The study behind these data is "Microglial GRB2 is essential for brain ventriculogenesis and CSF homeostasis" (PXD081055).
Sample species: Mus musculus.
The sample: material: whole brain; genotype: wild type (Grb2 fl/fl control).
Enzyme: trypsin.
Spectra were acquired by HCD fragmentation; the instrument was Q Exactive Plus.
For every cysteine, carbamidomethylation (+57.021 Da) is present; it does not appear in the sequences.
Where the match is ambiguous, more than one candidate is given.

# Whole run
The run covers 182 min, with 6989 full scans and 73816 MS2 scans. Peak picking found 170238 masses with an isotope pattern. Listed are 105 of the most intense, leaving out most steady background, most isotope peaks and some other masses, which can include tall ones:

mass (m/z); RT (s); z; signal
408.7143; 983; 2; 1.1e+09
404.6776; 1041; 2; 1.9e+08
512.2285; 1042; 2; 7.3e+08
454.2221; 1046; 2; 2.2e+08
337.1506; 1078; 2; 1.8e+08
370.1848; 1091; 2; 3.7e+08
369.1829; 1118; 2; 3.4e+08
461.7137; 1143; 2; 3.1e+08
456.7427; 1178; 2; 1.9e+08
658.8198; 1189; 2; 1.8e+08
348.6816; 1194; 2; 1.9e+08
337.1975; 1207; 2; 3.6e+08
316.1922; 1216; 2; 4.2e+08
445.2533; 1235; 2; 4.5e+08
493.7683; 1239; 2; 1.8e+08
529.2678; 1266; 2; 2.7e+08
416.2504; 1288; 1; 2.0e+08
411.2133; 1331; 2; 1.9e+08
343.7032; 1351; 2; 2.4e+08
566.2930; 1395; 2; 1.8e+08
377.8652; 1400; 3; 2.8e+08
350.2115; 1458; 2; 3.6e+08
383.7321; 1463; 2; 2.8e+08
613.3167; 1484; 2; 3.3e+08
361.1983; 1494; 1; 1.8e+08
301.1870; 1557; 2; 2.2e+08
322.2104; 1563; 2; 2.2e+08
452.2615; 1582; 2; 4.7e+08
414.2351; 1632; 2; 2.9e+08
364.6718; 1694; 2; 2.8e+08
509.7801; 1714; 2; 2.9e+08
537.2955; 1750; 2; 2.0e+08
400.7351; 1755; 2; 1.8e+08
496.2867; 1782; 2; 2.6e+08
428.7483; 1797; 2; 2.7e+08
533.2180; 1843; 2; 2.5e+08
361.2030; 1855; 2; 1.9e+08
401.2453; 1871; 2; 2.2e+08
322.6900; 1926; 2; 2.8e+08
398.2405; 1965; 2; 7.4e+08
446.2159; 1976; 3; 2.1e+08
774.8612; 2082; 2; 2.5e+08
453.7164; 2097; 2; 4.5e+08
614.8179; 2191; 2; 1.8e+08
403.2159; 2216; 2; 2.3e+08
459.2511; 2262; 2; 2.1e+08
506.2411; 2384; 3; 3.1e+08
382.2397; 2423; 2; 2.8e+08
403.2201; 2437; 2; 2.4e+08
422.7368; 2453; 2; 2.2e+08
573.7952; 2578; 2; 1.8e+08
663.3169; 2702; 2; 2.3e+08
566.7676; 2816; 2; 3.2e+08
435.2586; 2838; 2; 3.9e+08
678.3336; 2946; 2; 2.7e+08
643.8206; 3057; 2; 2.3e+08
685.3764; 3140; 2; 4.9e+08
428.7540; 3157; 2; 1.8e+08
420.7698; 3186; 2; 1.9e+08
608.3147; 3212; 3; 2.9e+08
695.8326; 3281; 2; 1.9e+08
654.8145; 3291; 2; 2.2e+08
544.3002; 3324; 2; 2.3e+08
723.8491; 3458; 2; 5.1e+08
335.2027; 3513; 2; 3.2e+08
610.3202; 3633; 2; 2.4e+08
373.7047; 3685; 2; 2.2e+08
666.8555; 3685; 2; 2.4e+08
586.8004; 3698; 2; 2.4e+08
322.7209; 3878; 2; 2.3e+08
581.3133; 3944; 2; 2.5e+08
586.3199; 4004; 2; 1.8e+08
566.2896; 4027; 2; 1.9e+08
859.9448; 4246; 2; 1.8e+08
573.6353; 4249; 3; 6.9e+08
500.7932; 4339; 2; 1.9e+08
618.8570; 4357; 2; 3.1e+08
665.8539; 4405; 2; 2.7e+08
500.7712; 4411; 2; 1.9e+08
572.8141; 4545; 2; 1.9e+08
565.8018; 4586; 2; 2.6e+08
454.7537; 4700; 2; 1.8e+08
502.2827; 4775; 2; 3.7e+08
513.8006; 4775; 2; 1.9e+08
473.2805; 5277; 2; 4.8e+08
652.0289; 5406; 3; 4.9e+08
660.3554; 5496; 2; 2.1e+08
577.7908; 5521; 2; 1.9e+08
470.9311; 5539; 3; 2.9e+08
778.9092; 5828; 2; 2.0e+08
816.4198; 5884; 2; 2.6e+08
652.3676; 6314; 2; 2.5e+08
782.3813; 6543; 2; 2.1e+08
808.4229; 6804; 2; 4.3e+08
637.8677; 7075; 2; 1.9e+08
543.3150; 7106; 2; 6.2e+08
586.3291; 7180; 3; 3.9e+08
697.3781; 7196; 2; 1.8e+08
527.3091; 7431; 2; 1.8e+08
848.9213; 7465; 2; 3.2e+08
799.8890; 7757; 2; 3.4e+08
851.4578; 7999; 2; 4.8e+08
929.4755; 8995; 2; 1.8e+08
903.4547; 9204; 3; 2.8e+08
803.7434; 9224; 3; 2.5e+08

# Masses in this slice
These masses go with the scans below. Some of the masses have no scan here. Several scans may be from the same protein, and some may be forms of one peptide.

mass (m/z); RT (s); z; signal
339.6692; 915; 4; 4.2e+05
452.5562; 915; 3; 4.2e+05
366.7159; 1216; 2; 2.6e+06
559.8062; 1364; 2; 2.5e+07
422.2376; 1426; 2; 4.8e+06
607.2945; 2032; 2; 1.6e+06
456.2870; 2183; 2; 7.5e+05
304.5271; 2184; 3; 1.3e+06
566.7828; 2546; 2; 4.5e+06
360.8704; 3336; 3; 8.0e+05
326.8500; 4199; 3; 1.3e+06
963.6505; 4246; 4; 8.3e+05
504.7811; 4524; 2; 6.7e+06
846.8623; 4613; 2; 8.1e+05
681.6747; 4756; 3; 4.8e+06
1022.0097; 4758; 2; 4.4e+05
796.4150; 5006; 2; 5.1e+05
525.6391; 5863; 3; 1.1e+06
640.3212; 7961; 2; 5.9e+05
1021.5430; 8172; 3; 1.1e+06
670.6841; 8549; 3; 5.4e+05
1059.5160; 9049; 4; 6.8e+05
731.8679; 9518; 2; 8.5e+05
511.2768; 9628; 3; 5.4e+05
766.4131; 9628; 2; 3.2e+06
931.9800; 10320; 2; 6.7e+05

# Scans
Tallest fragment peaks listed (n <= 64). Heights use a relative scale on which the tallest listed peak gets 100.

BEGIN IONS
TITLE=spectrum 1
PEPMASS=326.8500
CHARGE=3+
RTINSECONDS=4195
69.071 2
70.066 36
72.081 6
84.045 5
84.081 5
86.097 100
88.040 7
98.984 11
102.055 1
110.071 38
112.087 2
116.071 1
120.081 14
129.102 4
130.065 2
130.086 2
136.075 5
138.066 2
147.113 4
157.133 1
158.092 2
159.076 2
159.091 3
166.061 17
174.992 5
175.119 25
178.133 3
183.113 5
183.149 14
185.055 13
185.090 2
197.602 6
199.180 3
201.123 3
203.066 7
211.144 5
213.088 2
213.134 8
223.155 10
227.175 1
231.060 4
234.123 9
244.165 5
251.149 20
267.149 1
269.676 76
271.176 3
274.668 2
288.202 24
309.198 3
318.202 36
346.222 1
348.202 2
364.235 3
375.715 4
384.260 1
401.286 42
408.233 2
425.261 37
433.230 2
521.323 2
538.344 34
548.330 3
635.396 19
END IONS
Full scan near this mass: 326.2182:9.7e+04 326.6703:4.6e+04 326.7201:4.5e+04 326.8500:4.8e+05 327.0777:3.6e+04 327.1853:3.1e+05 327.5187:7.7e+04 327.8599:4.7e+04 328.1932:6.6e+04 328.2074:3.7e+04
Fragment annotation: immonium P 70.066; immonium L/I 86.097; immonium D 88.040; immonium H 110.071; immonium R-NH3 112.087; y1-NH3 158.092; y1 175.119; int PL-CO 183.149; int DP-CO 185.090; a2 201.123; int DD-CO 203.066; int PL 211.144; int DP 213.088; y3^2+ 213.134; int LH-CO 223.155; int DD 231.060; int LH 251.149; y4^2+ 269.676; y2-NH3 271.176; y2 288.202; y5^2+ 318.202; int PLH 348.202; int LHL 364.235; y6^2+ 375.715; y3-NH3 408.233; y3 425.261; y7^2+ 433.230; y4-NH3 521.323; y4 538.344; y5 635.396
ID: LDDPLHLR (99%)

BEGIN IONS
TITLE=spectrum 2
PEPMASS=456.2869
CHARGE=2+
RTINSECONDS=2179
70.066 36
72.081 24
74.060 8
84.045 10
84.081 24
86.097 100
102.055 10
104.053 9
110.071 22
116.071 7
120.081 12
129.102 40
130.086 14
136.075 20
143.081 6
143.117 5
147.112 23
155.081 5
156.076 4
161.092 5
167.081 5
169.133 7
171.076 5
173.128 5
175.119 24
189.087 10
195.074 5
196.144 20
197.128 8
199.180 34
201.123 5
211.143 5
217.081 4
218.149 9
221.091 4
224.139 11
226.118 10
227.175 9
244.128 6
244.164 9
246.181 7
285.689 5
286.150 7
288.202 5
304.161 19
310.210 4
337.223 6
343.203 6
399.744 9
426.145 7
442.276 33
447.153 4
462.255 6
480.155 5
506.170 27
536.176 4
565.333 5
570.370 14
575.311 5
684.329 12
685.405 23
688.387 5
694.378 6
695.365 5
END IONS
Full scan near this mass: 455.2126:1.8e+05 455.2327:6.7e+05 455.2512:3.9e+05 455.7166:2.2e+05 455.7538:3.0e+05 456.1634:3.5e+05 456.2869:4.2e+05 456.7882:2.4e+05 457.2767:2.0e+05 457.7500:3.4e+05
Fragment annotation: immonium P 70.066; immonium K-NH3 84.081; immonium L/I 86.097; y1 175.119; a2 199.180; b2 227.175; y5^2+ 285.689; y2 288.202; y6^2+ 343.203; y7^2+ 399.744; y4 442.276; y5 570.370
ID: LLDKPGLR (99%)

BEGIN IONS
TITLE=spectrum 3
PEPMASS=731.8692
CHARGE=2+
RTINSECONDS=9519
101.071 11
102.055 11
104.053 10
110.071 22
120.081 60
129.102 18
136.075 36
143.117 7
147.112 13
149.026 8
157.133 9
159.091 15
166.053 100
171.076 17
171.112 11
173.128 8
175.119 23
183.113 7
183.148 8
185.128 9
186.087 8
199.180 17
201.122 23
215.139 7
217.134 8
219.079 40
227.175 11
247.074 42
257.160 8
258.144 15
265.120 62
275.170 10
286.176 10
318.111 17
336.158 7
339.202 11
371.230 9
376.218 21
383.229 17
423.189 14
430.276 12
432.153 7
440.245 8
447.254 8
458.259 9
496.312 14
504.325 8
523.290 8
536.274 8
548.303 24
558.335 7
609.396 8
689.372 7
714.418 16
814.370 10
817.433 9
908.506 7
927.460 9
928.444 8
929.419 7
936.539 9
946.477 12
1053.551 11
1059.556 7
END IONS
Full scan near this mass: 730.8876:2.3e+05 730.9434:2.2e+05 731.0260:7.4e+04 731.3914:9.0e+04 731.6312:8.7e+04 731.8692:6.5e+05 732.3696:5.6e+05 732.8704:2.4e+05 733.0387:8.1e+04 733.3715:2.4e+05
Fragment annotation: y1-CH4SO 102.055; immonium M 104.053; y1 166.053; y2-CH4SO 201.122; a2 219.079; b2 247.074; int SAV 258.144; y2 265.120; int TAL 286.176; b3 318.111; y3 336.158; int LSAV 371.230; int PTAL 383.229; y4 423.189; b4 432.153; int PTALL 496.312; y5 536.274; int PTALLL 609.396; b8 814.370; b9 927.460
ID: DMANPTALLLSAVM(ox) (99%)

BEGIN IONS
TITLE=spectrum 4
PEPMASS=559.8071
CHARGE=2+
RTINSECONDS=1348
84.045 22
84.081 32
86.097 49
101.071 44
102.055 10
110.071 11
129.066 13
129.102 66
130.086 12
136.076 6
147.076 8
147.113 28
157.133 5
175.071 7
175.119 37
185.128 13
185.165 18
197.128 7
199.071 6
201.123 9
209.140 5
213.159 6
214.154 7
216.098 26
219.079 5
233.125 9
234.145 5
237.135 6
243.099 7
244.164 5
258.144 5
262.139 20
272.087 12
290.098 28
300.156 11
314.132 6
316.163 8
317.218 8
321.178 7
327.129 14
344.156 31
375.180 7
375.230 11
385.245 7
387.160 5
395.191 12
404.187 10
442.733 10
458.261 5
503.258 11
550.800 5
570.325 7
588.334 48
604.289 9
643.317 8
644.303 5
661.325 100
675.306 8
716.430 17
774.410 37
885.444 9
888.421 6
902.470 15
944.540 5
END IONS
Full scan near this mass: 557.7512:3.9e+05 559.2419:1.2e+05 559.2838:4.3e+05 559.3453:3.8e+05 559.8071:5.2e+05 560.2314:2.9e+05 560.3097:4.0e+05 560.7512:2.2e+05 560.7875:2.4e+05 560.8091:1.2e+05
Fragment annotation: immonium K-NH3 84.081; immonium L/I 86.097; y1-H2O 129.102; y1-NH3 130.086; a2 147.076; y1 147.113; b2 175.071; y2 234.145; int GLS 258.144; b3-H2O 272.087; b3 290.098; y3 321.178; precursor-H2O^2+ 550.800; y6-H2O 570.325; y6 588.334; y7 716.430; y9 944.540
ID: SSDIKPGLSSK (99%)
Probable co-eluting peptide: TNQIGTVNDR/2 at m/z 559.28, with y1 175.119; b2 216.098; b3 344.156; y3 404.187; y4 503.258; y6 661.325; y7 774.410; y8 902.470

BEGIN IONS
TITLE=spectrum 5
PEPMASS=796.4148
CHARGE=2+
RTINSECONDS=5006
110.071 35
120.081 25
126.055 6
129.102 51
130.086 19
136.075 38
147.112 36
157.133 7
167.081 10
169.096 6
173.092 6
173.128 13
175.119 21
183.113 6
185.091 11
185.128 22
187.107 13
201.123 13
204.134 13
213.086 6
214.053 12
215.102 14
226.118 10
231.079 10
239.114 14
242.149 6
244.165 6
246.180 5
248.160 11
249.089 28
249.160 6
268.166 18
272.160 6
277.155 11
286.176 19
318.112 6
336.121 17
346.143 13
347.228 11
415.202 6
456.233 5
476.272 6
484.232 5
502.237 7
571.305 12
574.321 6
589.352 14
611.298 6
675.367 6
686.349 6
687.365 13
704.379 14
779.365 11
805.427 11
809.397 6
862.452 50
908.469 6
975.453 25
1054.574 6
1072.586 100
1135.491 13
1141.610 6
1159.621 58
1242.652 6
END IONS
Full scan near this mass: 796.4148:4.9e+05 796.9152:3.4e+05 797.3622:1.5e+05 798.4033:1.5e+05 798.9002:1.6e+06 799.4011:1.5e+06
Fragment annotation: y1-H2O 129.102; y1-NH3 130.086; y1 147.112; a2 157.133; int SP-H2O 167.081; int AT 173.092; int TV-CO 173.128; int TV-H2O 183.113; int SP 185.091; b2 185.128; int TV 201.123; int TM(ox)-H2O 231.079; y2 246.180; int TM(ox) 249.089; b3-H2O 268.166; int IGT 272.160; b3 286.176; int TM(ox)S-H2O 318.112; int TM(ox)S 336.121; y3 347.228; b4-H2O 415.202; y4 476.272; b5-H2O 502.237; y11-H2O^2+ 571.305; y5 589.352; y6 704.379; y7 805.427; y8 862.452; y10-H2O 1054.574; y10 1072.586; y11-H2O 1141.610; y11 1159.621; y12-CH4SO 1242.652
ID: LATM(ox)SPIGTDLETVK (99%)

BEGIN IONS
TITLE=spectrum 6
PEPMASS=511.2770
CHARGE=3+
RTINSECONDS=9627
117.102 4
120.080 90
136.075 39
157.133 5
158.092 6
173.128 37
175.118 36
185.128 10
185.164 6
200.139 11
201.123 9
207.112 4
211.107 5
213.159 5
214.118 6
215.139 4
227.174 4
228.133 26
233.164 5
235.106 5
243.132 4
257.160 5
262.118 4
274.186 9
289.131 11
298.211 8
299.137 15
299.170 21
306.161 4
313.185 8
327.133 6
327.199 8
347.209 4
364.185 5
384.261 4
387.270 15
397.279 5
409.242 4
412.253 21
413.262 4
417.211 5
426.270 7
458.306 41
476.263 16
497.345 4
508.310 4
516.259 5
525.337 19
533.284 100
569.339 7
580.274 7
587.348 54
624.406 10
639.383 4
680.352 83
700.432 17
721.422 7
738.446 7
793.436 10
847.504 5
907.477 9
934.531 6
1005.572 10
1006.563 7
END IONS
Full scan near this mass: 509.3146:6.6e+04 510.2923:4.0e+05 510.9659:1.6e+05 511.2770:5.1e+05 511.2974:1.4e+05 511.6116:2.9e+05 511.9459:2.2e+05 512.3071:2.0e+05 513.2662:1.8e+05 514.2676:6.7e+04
Fragment annotation: immonium F 120.080; immonium Y 136.075; int AL-CO 157.133; y1-NH3 158.092; a2 173.128; y1 175.118; int AL 185.128; int LV-CO 185.164; b2 201.123; int YA-CO 207.112; int LV 213.159; int LE-CO 215.139; int YA 235.106; int LE 243.132; y2-NH3 257.160; y2 274.186; int YY-CO 299.137; int YY 327.133; b3 364.185; y3 387.270; y4 458.306; y5-H2O 569.339; b5-H2O 580.274; y5 587.348; y6 700.432; y7 847.504; y8 934.531; y9 1005.572
ID: SLYYASFLEALVR (99%)
Probable co-eluting peptide: VQAILVNIFGGIMR/3 at m/z 510.97, with b2 228.133; b3 299.170; y2 306.161; b4 412.253; y4 476.263; b5 525.337; y5 533.284; b6 624.406; y6 680.352; b7 738.446; y7 793.436; y8 907.477

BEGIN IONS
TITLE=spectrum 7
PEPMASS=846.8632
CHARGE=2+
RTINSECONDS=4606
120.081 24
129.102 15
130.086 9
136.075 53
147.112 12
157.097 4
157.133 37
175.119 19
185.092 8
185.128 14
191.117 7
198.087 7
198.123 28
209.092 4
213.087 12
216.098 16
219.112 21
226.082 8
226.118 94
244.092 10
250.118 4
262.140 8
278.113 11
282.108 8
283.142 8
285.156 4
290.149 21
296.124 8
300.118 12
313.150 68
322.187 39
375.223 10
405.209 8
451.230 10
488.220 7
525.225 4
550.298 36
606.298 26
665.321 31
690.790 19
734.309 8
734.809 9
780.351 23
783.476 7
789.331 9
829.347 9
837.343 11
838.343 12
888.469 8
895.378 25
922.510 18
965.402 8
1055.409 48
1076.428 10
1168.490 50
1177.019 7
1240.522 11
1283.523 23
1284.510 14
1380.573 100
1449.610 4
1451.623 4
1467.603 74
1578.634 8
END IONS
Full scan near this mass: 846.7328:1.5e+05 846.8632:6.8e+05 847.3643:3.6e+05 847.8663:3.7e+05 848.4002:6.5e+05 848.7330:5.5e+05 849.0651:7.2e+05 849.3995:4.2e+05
Fragment annotation: immonium F 120.081; int SP-CO 157.097; y1 175.119; int SP 185.092; int QS-H2O 198.087; a2 198.123; b2-NH3 209.092; int PD 213.087; int QS 216.098; b2 226.118; int SPD-H2O 282.108; a3 285.156; b3-NH3 296.124; int SPD 300.118; b3 313.150; y2 322.187; y3 451.230; b5 525.225; y4 550.298; y5 665.321; y11^2+ 690.790; y12^2+ 734.309; y12^2+ isotope 734.809; y6 780.351; y13-H2O^2+ 789.331; precursor-NH3^2+ 838.343; y7 895.378; y8 1055.409; y9 1168.490; y10 1283.523; y11 1380.573; y12 1467.603; y13-NH3 1578.634
ID: PQSPDLCDDDVEFR (99%)

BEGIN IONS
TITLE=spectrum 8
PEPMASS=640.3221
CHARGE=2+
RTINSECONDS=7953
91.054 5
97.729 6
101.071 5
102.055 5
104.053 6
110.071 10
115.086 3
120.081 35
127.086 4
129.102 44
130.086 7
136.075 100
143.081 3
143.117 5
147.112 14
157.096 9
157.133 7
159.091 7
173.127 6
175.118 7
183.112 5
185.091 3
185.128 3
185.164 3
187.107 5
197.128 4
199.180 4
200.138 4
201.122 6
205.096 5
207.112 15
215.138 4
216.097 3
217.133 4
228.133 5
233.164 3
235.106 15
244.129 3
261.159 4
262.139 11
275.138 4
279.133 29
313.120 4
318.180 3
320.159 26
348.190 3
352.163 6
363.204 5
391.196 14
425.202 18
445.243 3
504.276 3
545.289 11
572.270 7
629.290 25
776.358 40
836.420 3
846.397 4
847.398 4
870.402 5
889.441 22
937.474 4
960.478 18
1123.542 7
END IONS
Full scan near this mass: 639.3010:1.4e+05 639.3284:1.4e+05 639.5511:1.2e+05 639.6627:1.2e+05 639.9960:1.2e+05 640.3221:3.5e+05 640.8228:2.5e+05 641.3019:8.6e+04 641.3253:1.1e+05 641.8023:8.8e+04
Fragment annotation: immonium F 120.081; a2 129.102; y1-NH3 130.086; immonium Y 136.075; y1 147.112; b2 157.096; int AI-CO 157.133; int AI 185.128; int FG 205.096; int YA-CO 207.112; int IF-CO 233.164; int YA 235.106; y2-H2O 244.129; int IF 261.159; y2 262.139; int IFG 318.180; b3 320.159; int YAI 348.190; int FGF 352.163; a4 363.204; b4 391.196; y3 425.202; b5 504.276; y4 572.270; y5 629.290; y6 776.358; y7 889.441; y8 960.478; y9 1123.542
ID: GVYAIFGFYDK (99%)

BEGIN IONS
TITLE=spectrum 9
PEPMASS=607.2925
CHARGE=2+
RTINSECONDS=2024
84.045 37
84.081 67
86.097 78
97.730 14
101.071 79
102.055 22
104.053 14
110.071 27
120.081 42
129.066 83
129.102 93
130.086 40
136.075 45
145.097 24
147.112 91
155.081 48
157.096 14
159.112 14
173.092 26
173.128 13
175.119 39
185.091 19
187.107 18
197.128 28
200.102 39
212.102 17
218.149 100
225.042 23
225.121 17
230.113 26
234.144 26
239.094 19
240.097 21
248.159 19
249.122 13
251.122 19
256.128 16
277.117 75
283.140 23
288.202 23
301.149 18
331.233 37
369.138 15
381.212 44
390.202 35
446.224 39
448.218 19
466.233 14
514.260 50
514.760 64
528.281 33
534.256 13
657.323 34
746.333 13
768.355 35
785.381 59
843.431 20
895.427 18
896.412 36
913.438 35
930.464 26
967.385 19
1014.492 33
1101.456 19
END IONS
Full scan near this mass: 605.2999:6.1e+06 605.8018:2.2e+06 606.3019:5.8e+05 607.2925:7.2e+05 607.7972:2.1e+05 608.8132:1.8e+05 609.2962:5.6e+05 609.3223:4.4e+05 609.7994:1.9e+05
Fragment annotation: immonium E-H2O 84.045; immonium K-NH3 84.081; a2 101.071; immonium E 102.055; immonium F 120.081; b2 129.066; y1-H2O 129.102; y1-NH3 130.086; immonium Y 136.075; int AT-CO 145.097; y1 147.112; int AT-H2O 155.081; int AT 173.092; b3 200.102; int TQ-H2O 212.102; y2 218.149; int TQ 230.113; int EF-CO 249.122; int EF 277.117; b4-H2O 283.140; b4 301.149; y3 381.212; y7-H2O^2+ 448.218; y4 528.281; y9-H2O^2+ 534.256; y5 657.323; y6-NH3 768.355; y6 785.381; y7-H2O 895.427; y7-NH3 896.412; y7 913.438; y8 1014.492
ID: GAATQQEFYAK (90%)

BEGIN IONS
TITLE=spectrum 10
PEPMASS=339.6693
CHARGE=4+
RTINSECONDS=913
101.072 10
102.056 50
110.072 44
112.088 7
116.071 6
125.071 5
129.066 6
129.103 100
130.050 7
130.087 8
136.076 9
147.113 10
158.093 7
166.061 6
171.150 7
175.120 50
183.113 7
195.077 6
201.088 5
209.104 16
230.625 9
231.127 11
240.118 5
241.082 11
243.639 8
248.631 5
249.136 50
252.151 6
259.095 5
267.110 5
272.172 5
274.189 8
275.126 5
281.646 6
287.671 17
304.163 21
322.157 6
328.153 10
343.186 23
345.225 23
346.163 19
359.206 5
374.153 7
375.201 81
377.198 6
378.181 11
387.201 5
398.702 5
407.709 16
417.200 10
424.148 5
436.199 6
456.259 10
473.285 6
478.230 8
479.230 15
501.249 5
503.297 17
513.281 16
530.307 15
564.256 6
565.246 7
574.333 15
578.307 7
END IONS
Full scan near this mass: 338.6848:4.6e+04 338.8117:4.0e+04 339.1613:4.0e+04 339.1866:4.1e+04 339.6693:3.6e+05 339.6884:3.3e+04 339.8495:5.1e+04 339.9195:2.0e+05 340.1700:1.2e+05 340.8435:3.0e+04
Fragment annotation: immonium E 102.056; immonium H 110.072; immonium R-NH3 112.088; b2-NH3^2+ 125.071; y1-NH3 158.093; y1 175.120; int EA 201.088; int EE-H2O 241.082; y4-NH3^2+ 243.639; b2-NH3 249.136; y4^2+ 252.151; int EE 259.095; int HE 267.110; y5^2+ 287.671; y2 304.163; y6-H2O^2+ 343.186; y3 375.201; b3-H2O 377.198; b3-NH3 378.181; y7-H2O^2+ 407.709; y4 503.297; y5 574.333
ID: KHEEEEAKAER (99%)

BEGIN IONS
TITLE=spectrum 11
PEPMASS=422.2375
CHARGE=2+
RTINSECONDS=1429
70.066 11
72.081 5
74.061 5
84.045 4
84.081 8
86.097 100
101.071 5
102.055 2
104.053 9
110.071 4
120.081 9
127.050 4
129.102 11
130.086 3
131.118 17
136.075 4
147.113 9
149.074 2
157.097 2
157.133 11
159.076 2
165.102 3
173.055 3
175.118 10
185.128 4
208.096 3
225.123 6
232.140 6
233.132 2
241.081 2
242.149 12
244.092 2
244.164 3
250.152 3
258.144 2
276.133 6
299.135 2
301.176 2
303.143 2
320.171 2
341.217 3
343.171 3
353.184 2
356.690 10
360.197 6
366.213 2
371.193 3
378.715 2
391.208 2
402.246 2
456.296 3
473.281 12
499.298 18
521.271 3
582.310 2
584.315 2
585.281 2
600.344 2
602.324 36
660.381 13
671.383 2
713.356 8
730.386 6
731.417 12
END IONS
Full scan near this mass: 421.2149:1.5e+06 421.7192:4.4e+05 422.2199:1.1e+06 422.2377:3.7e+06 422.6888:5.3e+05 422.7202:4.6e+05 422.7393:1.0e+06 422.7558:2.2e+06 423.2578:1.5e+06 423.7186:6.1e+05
Fragment annotation: immonium E-H2O 84.045; immonium L/I 86.097; immonium Q 101.071; immonium E 102.055; y1 175.118; b2-NH3 225.123; y2 232.140; b2 242.149; y3-NH3 343.171; b3-H2O 353.184; y6-H2O^2+ 356.690; y3 360.197; b3 371.193; y4 473.281; y5-H2O 584.315; y5 602.324; y6-NH3 713.356; y6 730.386
ID: LQELQGR (98%)

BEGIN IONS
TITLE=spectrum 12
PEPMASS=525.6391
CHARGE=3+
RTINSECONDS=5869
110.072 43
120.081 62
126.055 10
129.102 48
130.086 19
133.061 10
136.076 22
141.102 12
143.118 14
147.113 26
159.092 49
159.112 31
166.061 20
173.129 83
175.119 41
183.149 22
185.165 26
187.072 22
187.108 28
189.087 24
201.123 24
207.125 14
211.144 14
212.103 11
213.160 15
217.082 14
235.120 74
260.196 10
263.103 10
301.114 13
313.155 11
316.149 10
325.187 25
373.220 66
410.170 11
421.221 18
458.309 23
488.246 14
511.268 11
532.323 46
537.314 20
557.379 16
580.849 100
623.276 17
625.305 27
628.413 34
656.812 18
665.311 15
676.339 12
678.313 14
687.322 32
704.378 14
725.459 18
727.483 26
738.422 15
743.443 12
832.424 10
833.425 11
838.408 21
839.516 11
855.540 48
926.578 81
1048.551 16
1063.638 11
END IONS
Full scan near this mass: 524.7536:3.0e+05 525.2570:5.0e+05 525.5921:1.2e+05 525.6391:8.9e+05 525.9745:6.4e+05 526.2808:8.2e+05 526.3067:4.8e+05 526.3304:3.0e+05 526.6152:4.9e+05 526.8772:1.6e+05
Fragment annotation: immonium H 110.072; a2 159.112; y1 175.119; b2 187.108; int SLD 316.149; y4 458.309; y10^2+ 532.323; y5 557.379; y11^2+ 580.849; y6 628.413; y7 727.483; y14^2+ 738.422; y8 855.540; y9 926.578; y10 1063.638
ID: VSLDPHAQVAVGILR (99%)

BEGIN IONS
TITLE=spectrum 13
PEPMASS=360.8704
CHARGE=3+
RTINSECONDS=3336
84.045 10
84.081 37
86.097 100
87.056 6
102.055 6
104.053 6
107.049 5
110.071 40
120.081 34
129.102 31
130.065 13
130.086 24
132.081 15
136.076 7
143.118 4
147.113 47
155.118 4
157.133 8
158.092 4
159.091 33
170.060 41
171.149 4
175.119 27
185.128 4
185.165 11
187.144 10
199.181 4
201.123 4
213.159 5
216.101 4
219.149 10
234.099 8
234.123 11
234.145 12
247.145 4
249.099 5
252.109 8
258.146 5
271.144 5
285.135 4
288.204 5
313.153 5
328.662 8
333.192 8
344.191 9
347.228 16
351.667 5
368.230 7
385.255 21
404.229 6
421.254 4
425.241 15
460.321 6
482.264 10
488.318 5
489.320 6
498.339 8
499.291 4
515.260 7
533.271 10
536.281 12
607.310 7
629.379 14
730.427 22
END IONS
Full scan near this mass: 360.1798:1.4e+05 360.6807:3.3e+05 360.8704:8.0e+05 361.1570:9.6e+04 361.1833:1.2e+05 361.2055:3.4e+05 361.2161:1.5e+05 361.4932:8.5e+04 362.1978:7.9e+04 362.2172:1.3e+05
Fragment annotation: immonium L/I 86.097; immonium M 104.053; immonium H 110.071; a2 129.102; y1-NH3 158.092; y1 175.119; int GGH 252.109; y2 288.204; y3-NH3 368.230; y3 385.255; y7-H2O^2+ 425.241; y9-H2O^2+ 482.264; y4 498.339; y5 629.379; y6 730.427
ID: VGGHTMLPIR (99%)

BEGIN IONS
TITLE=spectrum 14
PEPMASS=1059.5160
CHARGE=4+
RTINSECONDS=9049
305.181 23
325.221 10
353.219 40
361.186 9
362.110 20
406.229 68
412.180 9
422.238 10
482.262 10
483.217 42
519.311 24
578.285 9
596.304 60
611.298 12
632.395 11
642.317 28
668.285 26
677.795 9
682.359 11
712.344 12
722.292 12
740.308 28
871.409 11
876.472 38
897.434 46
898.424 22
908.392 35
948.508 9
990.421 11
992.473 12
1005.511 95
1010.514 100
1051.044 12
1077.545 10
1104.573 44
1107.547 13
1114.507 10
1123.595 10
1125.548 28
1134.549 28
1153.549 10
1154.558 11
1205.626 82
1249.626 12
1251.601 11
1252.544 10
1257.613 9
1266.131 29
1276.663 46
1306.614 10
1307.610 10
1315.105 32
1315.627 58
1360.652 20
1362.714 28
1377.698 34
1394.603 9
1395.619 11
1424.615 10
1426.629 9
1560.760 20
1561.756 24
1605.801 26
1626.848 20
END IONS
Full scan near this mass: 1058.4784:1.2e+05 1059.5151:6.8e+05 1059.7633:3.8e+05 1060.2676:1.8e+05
Fragment annotation: y3 305.181; y9 992.473; b19-H2O^2+ 1125.548; b19^2+ 1134.549; y12 1249.626; y13 1362.714
ID: CSVLGNNLKDLVDQYQQYEDASCGLLSGLQACEAKASK at M+2 (50%); else something unlisted (50%)

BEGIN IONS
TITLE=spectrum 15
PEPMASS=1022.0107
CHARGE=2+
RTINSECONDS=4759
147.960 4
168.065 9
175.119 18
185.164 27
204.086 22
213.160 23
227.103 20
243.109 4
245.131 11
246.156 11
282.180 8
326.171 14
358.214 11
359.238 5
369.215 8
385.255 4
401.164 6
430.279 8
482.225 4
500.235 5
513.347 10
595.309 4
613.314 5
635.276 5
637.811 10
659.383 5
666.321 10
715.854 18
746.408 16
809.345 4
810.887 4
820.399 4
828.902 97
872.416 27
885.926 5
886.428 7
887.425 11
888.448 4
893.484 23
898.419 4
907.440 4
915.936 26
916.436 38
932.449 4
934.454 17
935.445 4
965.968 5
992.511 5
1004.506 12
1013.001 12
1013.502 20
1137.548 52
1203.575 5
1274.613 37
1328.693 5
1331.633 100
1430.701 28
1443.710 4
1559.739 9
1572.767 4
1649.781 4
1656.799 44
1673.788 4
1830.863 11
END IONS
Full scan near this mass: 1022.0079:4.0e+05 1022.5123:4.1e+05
Fragment annotation: y1 175.119; a2 185.164; b2 213.160; int PE 227.103; y2 246.156; b3-H2O 282.180; int PEV 326.171; y3 359.238; b4-H2O 369.215; int SSPE 401.164; y4 430.279; b6-H2O 595.309; b6 613.314; int PEVGHD 635.276; y11^2+ 637.811; y6 659.383; y12^2+ 666.321; y13^2+ 715.854; y7 746.408; y15^2+ 828.902; y16^2+ 872.416; b9-H2O 888.448; y8 893.484; y17^2+ 915.936; y17^2+ isotope 916.436; y9-H2O 1004.506; precursor-H2O^2+ 1013.001; precursor-NH3^2+ 1013.502; y10 1137.548; y11 1274.613; y12 1331.633; y13 1430.701; y14 1559.739; y15 1656.799; y17 1830.863
ID: LVSSPEVGHDEFSTQALAR (99%)

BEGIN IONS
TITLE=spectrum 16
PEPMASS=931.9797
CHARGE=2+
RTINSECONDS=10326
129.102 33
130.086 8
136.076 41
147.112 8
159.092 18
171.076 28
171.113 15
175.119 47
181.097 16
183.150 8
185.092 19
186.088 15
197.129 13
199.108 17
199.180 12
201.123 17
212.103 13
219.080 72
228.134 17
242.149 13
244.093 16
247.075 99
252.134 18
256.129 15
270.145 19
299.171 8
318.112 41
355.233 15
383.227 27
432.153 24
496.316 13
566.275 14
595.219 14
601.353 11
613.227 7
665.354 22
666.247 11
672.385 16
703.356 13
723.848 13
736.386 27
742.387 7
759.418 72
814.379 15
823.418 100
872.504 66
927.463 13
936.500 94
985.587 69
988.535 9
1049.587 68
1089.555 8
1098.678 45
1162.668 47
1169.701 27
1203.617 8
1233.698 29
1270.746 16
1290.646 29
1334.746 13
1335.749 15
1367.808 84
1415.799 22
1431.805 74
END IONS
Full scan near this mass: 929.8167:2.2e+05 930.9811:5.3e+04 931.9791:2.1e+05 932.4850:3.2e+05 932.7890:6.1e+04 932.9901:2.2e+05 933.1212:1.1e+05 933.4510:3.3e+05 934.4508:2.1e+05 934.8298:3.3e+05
Relative to scan 3, this peptide measures about 400.22 Da heavier. The peaks in common include scan 3's b2, b3, b4, b8 and b9. Moved by the same mass: that scan's y1 to 566.275 (y4 here), y2 to 665.354 (y5 here), y3 to 736.386 (y6 here), y4 to 823.418 (y7 here), y5 to 936.500 (y8 here).
Fragment annotation: int AV 171.113; y1 175.119; int PT-H2O 181.097; int AN 186.088; int PT 199.108; int LS 201.123; int NP 212.103; a2 219.080; b2 247.075; int PTA-H2O 252.134; int PTA 270.145; b3 318.112; int PTAL 383.227; b4 432.153; int PTALL 496.316; y4 566.275; y5-CH4SO 601.353; b6-NH3 613.227; y5 665.354; y6-CH4SO 672.385; y6 736.386; y7-CH4SO 759.418; b8 814.379; y7 823.418; y8-CH4SO 872.504; b9 927.463; y8 936.500; y9-CH4SO 985.587; y9 1049.587; y10 1162.668; y11-CH4SO 1169.701; y11 1233.698; y12-CH4SO 1270.746; y12 1334.746; y12 isotope 1335.749; y13-CH4SO 1367.808; y13 1431.805
ID: DMANPTALLLSAVM(ox)MLR (50%); else DMANPTALLLSAVMM(ox)LR (45%)
The site of the modification is ambiguous.

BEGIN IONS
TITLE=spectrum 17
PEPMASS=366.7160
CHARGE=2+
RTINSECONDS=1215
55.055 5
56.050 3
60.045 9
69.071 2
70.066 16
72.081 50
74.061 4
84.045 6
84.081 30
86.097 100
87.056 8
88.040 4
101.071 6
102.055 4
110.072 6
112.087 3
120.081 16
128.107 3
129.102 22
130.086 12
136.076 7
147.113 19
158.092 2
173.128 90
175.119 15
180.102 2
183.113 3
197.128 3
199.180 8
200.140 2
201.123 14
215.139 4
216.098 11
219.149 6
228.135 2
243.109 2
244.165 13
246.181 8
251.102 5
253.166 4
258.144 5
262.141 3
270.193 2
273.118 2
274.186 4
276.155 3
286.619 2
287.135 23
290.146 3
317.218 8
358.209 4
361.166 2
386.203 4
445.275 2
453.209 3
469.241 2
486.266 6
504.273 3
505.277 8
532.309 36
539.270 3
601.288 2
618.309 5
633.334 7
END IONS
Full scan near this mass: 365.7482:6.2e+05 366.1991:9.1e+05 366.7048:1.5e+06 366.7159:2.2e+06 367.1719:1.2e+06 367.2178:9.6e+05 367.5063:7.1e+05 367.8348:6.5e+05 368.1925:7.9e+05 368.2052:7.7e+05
Fragment annotation: a1 60.045; immonium Q-NH3 84.045; immonium K-NH3 84.081; immonium L/I 86.097; immonium Q 101.071; y1-H2O 129.102; y1-NH3 130.086; y1 147.113; a2 173.128; b2-H2O 183.113; b2 201.123; int QS 216.098; b3 258.144; int GQS 273.118; a4 358.209; b4 386.203; y5 532.309
ID: SIGQSLK (80%); else something unlisted (20%)

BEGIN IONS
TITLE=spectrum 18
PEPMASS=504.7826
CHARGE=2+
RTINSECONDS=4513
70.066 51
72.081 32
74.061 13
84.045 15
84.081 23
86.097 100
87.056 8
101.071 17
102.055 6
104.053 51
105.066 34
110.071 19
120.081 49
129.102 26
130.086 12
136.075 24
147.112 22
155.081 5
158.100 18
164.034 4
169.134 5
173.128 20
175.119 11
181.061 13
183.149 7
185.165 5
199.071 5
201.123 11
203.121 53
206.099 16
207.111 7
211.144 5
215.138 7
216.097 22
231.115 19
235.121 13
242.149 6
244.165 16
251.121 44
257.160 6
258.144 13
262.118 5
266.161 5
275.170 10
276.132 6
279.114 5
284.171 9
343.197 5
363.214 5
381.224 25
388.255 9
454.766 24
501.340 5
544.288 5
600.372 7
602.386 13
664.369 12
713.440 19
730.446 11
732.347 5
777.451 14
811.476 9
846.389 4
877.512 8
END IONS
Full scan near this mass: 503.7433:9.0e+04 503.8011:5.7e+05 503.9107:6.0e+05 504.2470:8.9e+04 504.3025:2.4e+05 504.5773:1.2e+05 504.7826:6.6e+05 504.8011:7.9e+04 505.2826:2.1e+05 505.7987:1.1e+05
Fragment annotation: immonium T 74.061; immonium Q-NH3 84.045; immonium K-NH3 84.081; immonium L/I 86.097; immonium Q 101.071; immonium M 104.053; immonium F 120.081; y1-H2O 129.102; y1-NH3 130.086; y1 147.112; a2 251.121; y2-H2O 257.160; y2-NH3 258.144; y2 275.170; b2 279.114; int QTL 343.197; y3 388.255; y4 501.340; y5 602.386; y6 730.446; y7 877.512
ID: MFQTLIQK (99%)
Probable co-eluting peptide: SQFSLTNGMYPHK/3 at m/z 503.91, with b2 216.097; y2 284.171; y3 381.224; y4 544.288; y6 732.347; y7 846.389

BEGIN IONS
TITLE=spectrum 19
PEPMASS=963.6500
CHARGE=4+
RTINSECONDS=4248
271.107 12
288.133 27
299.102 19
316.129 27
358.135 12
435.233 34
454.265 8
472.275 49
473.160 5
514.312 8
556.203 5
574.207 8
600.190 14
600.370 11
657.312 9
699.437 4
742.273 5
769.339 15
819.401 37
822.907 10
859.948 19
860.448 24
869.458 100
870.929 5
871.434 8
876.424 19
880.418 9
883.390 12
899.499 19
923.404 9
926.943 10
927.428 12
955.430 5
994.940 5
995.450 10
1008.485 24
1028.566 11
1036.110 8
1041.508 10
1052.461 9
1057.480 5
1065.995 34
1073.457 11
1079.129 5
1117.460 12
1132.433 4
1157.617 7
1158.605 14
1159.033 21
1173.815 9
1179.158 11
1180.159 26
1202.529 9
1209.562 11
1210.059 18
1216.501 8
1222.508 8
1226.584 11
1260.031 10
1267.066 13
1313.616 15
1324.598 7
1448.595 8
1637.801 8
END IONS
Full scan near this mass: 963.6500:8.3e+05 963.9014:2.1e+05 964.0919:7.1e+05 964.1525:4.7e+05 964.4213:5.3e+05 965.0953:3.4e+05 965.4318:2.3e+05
Fragment annotation: a2 288.133; b2 316.129; y4-H2O 454.265; y4 472.275; y5 600.370; y6 699.437; y14^2+ 822.907; y15^2+ 880.418; y22^3+ 883.390; y17^2+ 995.450; y9 1028.566; y26^3+ 1036.110; y27^3+ 1079.129; y28^3+ 1117.460; y10 1157.617; y31^3+ 1222.508; y22^2+ 1324.598
ID: WEGEDEDEDVKDNWDDDDDEN(deam)KEEAEVKPEVK (55%); else WEGEDEDEDVKDNWDDDDDENKEEAEVKPEVK at M+1 (25%); else something unlisted (20%)
A deamidated peptide is hard to tell from a heavier isotope of the unmodified one.

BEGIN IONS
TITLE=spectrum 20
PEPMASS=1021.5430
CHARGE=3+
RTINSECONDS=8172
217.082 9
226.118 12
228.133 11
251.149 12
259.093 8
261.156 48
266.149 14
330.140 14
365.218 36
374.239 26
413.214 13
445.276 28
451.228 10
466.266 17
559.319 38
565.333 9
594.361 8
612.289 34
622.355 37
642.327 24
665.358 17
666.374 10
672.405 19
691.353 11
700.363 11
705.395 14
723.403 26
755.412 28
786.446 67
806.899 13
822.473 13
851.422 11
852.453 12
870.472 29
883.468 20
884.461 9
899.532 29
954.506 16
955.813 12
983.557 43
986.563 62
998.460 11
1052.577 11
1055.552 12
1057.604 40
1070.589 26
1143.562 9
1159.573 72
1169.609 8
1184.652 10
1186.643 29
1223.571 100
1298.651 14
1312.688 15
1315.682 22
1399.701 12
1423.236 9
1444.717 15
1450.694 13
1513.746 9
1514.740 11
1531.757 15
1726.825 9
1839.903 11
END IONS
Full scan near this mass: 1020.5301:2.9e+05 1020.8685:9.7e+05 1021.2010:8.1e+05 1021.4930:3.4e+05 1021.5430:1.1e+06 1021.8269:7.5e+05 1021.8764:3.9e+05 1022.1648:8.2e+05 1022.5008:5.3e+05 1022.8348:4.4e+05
Fragment annotation: y5 559.319; b8 883.468; y9 986.563; y27^2+ 1423.236; b13-NH3 1444.717
ID: VDGSKPIWKYETGPGGTSRGKPAMGDVLR at M+3 (60%); else something unlisted (40%)

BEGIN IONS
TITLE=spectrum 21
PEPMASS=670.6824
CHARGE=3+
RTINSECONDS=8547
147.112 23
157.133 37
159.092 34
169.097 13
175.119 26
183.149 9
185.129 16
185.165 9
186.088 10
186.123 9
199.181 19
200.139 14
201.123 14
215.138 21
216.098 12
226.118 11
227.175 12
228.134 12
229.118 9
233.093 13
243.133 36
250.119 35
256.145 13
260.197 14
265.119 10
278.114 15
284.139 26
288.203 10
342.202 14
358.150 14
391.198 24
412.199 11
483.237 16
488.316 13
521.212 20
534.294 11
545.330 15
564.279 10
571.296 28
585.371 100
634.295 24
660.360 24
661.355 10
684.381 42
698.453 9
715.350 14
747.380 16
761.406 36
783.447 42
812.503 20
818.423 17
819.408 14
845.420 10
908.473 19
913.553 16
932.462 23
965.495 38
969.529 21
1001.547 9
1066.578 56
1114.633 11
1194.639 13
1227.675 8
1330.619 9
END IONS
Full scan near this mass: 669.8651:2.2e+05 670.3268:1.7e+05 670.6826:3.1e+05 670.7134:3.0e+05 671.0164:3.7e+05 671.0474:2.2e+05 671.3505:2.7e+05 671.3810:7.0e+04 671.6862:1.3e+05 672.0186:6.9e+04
Fragment annotation: y1 147.112; y2 260.197; b3 358.150; y4 488.316; b4 521.212; y5 545.330; b5 634.295; y6 660.360; b6 747.380; y7 761.406; b7 818.423; y8 908.473; b8 932.462; y9 965.495
ID: GYHYIIANLGFTDGDLLK (99%)
Probable co-eluting peptide: LEVLTNLANETNIPTVLR/3 at m/z 670.71, with y1 175.119; b2 243.133; y2 288.203; b3 342.202; y5 585.371; y6 698.453; y7 812.503; y8 913.553; y11 1227.675

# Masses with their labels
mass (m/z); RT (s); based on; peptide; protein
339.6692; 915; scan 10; KHEEEEAKAER; Psma4
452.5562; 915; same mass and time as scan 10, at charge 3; KHEEEEAKAER; Psma4
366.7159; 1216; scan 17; SIGQSLK (uncertain); a variant or close relative of Dst, if the peptide is right
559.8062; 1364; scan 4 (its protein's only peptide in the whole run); SSDIKPGLSSK; Nufip2 (rests on one peptide)
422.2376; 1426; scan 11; LQELQGR; Apoa1 (or a close relative)
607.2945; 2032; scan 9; GAATQQEFYAK; Hip1r
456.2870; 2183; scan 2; LLDKPGLR; Akr1e2
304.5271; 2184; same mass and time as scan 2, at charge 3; LLDKPGLR; Akr1e2
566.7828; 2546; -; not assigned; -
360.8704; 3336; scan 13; VGGHTMLPIR; Ntrk2 (or a close relative)
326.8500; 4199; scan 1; LDDPLHLR; Hip1r
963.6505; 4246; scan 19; WEGEDEDEDVKDNWDDDDDEN(deam)KEEAEVKPEVK (uncertain); Eif3j1 (or a close relative), if the peptide is right
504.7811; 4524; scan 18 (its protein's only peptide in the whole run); MFQTLIQK; Atp5mj (rests on one peptide)
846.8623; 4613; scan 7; PQSPDLCDDDVEFR; Septin4
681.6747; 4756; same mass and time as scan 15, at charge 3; LVSSPEVGHDEFSTQALAR; Sptbn2
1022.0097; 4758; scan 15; LVSSPEVGHDEFSTQALAR; Sptbn2
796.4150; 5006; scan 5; LATM(ox)SPIGTDLETVK; Dst
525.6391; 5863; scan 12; VSLDPHAQVAVGILR; Agl
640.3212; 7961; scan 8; GVYAIFGFYDK; Gria2
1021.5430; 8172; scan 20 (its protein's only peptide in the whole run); VDGSKPIWKYETGPGGTSRGKPAMGDVLR at M+3 (uncertain); Nufip2, if the peptide is right (rests on one peptide)
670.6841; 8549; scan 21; GYHYIIANLGFTDGDLLK; Gria2
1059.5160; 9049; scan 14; CSVLGNNLKDLVDQYQQYEDASCGLLSGLQACEAKASK at M+2 (uncertain); Dst, if the peptide is right
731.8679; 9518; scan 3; DMANPTALLLSAVM(ox); Idh3a
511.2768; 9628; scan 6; SLYYASFLEALVR; Eif3j1 (or a close relative)
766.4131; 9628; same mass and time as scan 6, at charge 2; SLYYASFLEALVR; Eif3j1 (or a close relative)
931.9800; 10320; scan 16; DMANPTALLLSAVM(ox)MLR (site uncertain); Idh3a

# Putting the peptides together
- Scans 1 and 9: 2 peptides of Huntingtin-interacting protein 1-related protein (Hip1r, Q9JKY5). These scans cover residues 642-649 and 854-864 of its 1068 residues.
- Scans 3 and 16: 2 peptides of Isocitrate dehydrogenase [NAD] subunit alpha, mitochondrial (Idh3a, Q9D6R2). These scans cover residues 300-316 of its 366 residues.
- Scans 8 and 21: 2 peptides of Glutamate receptor 2 (Gria2, P23819). These scans cover residues 84-94 and 232-249 of its 883 residues.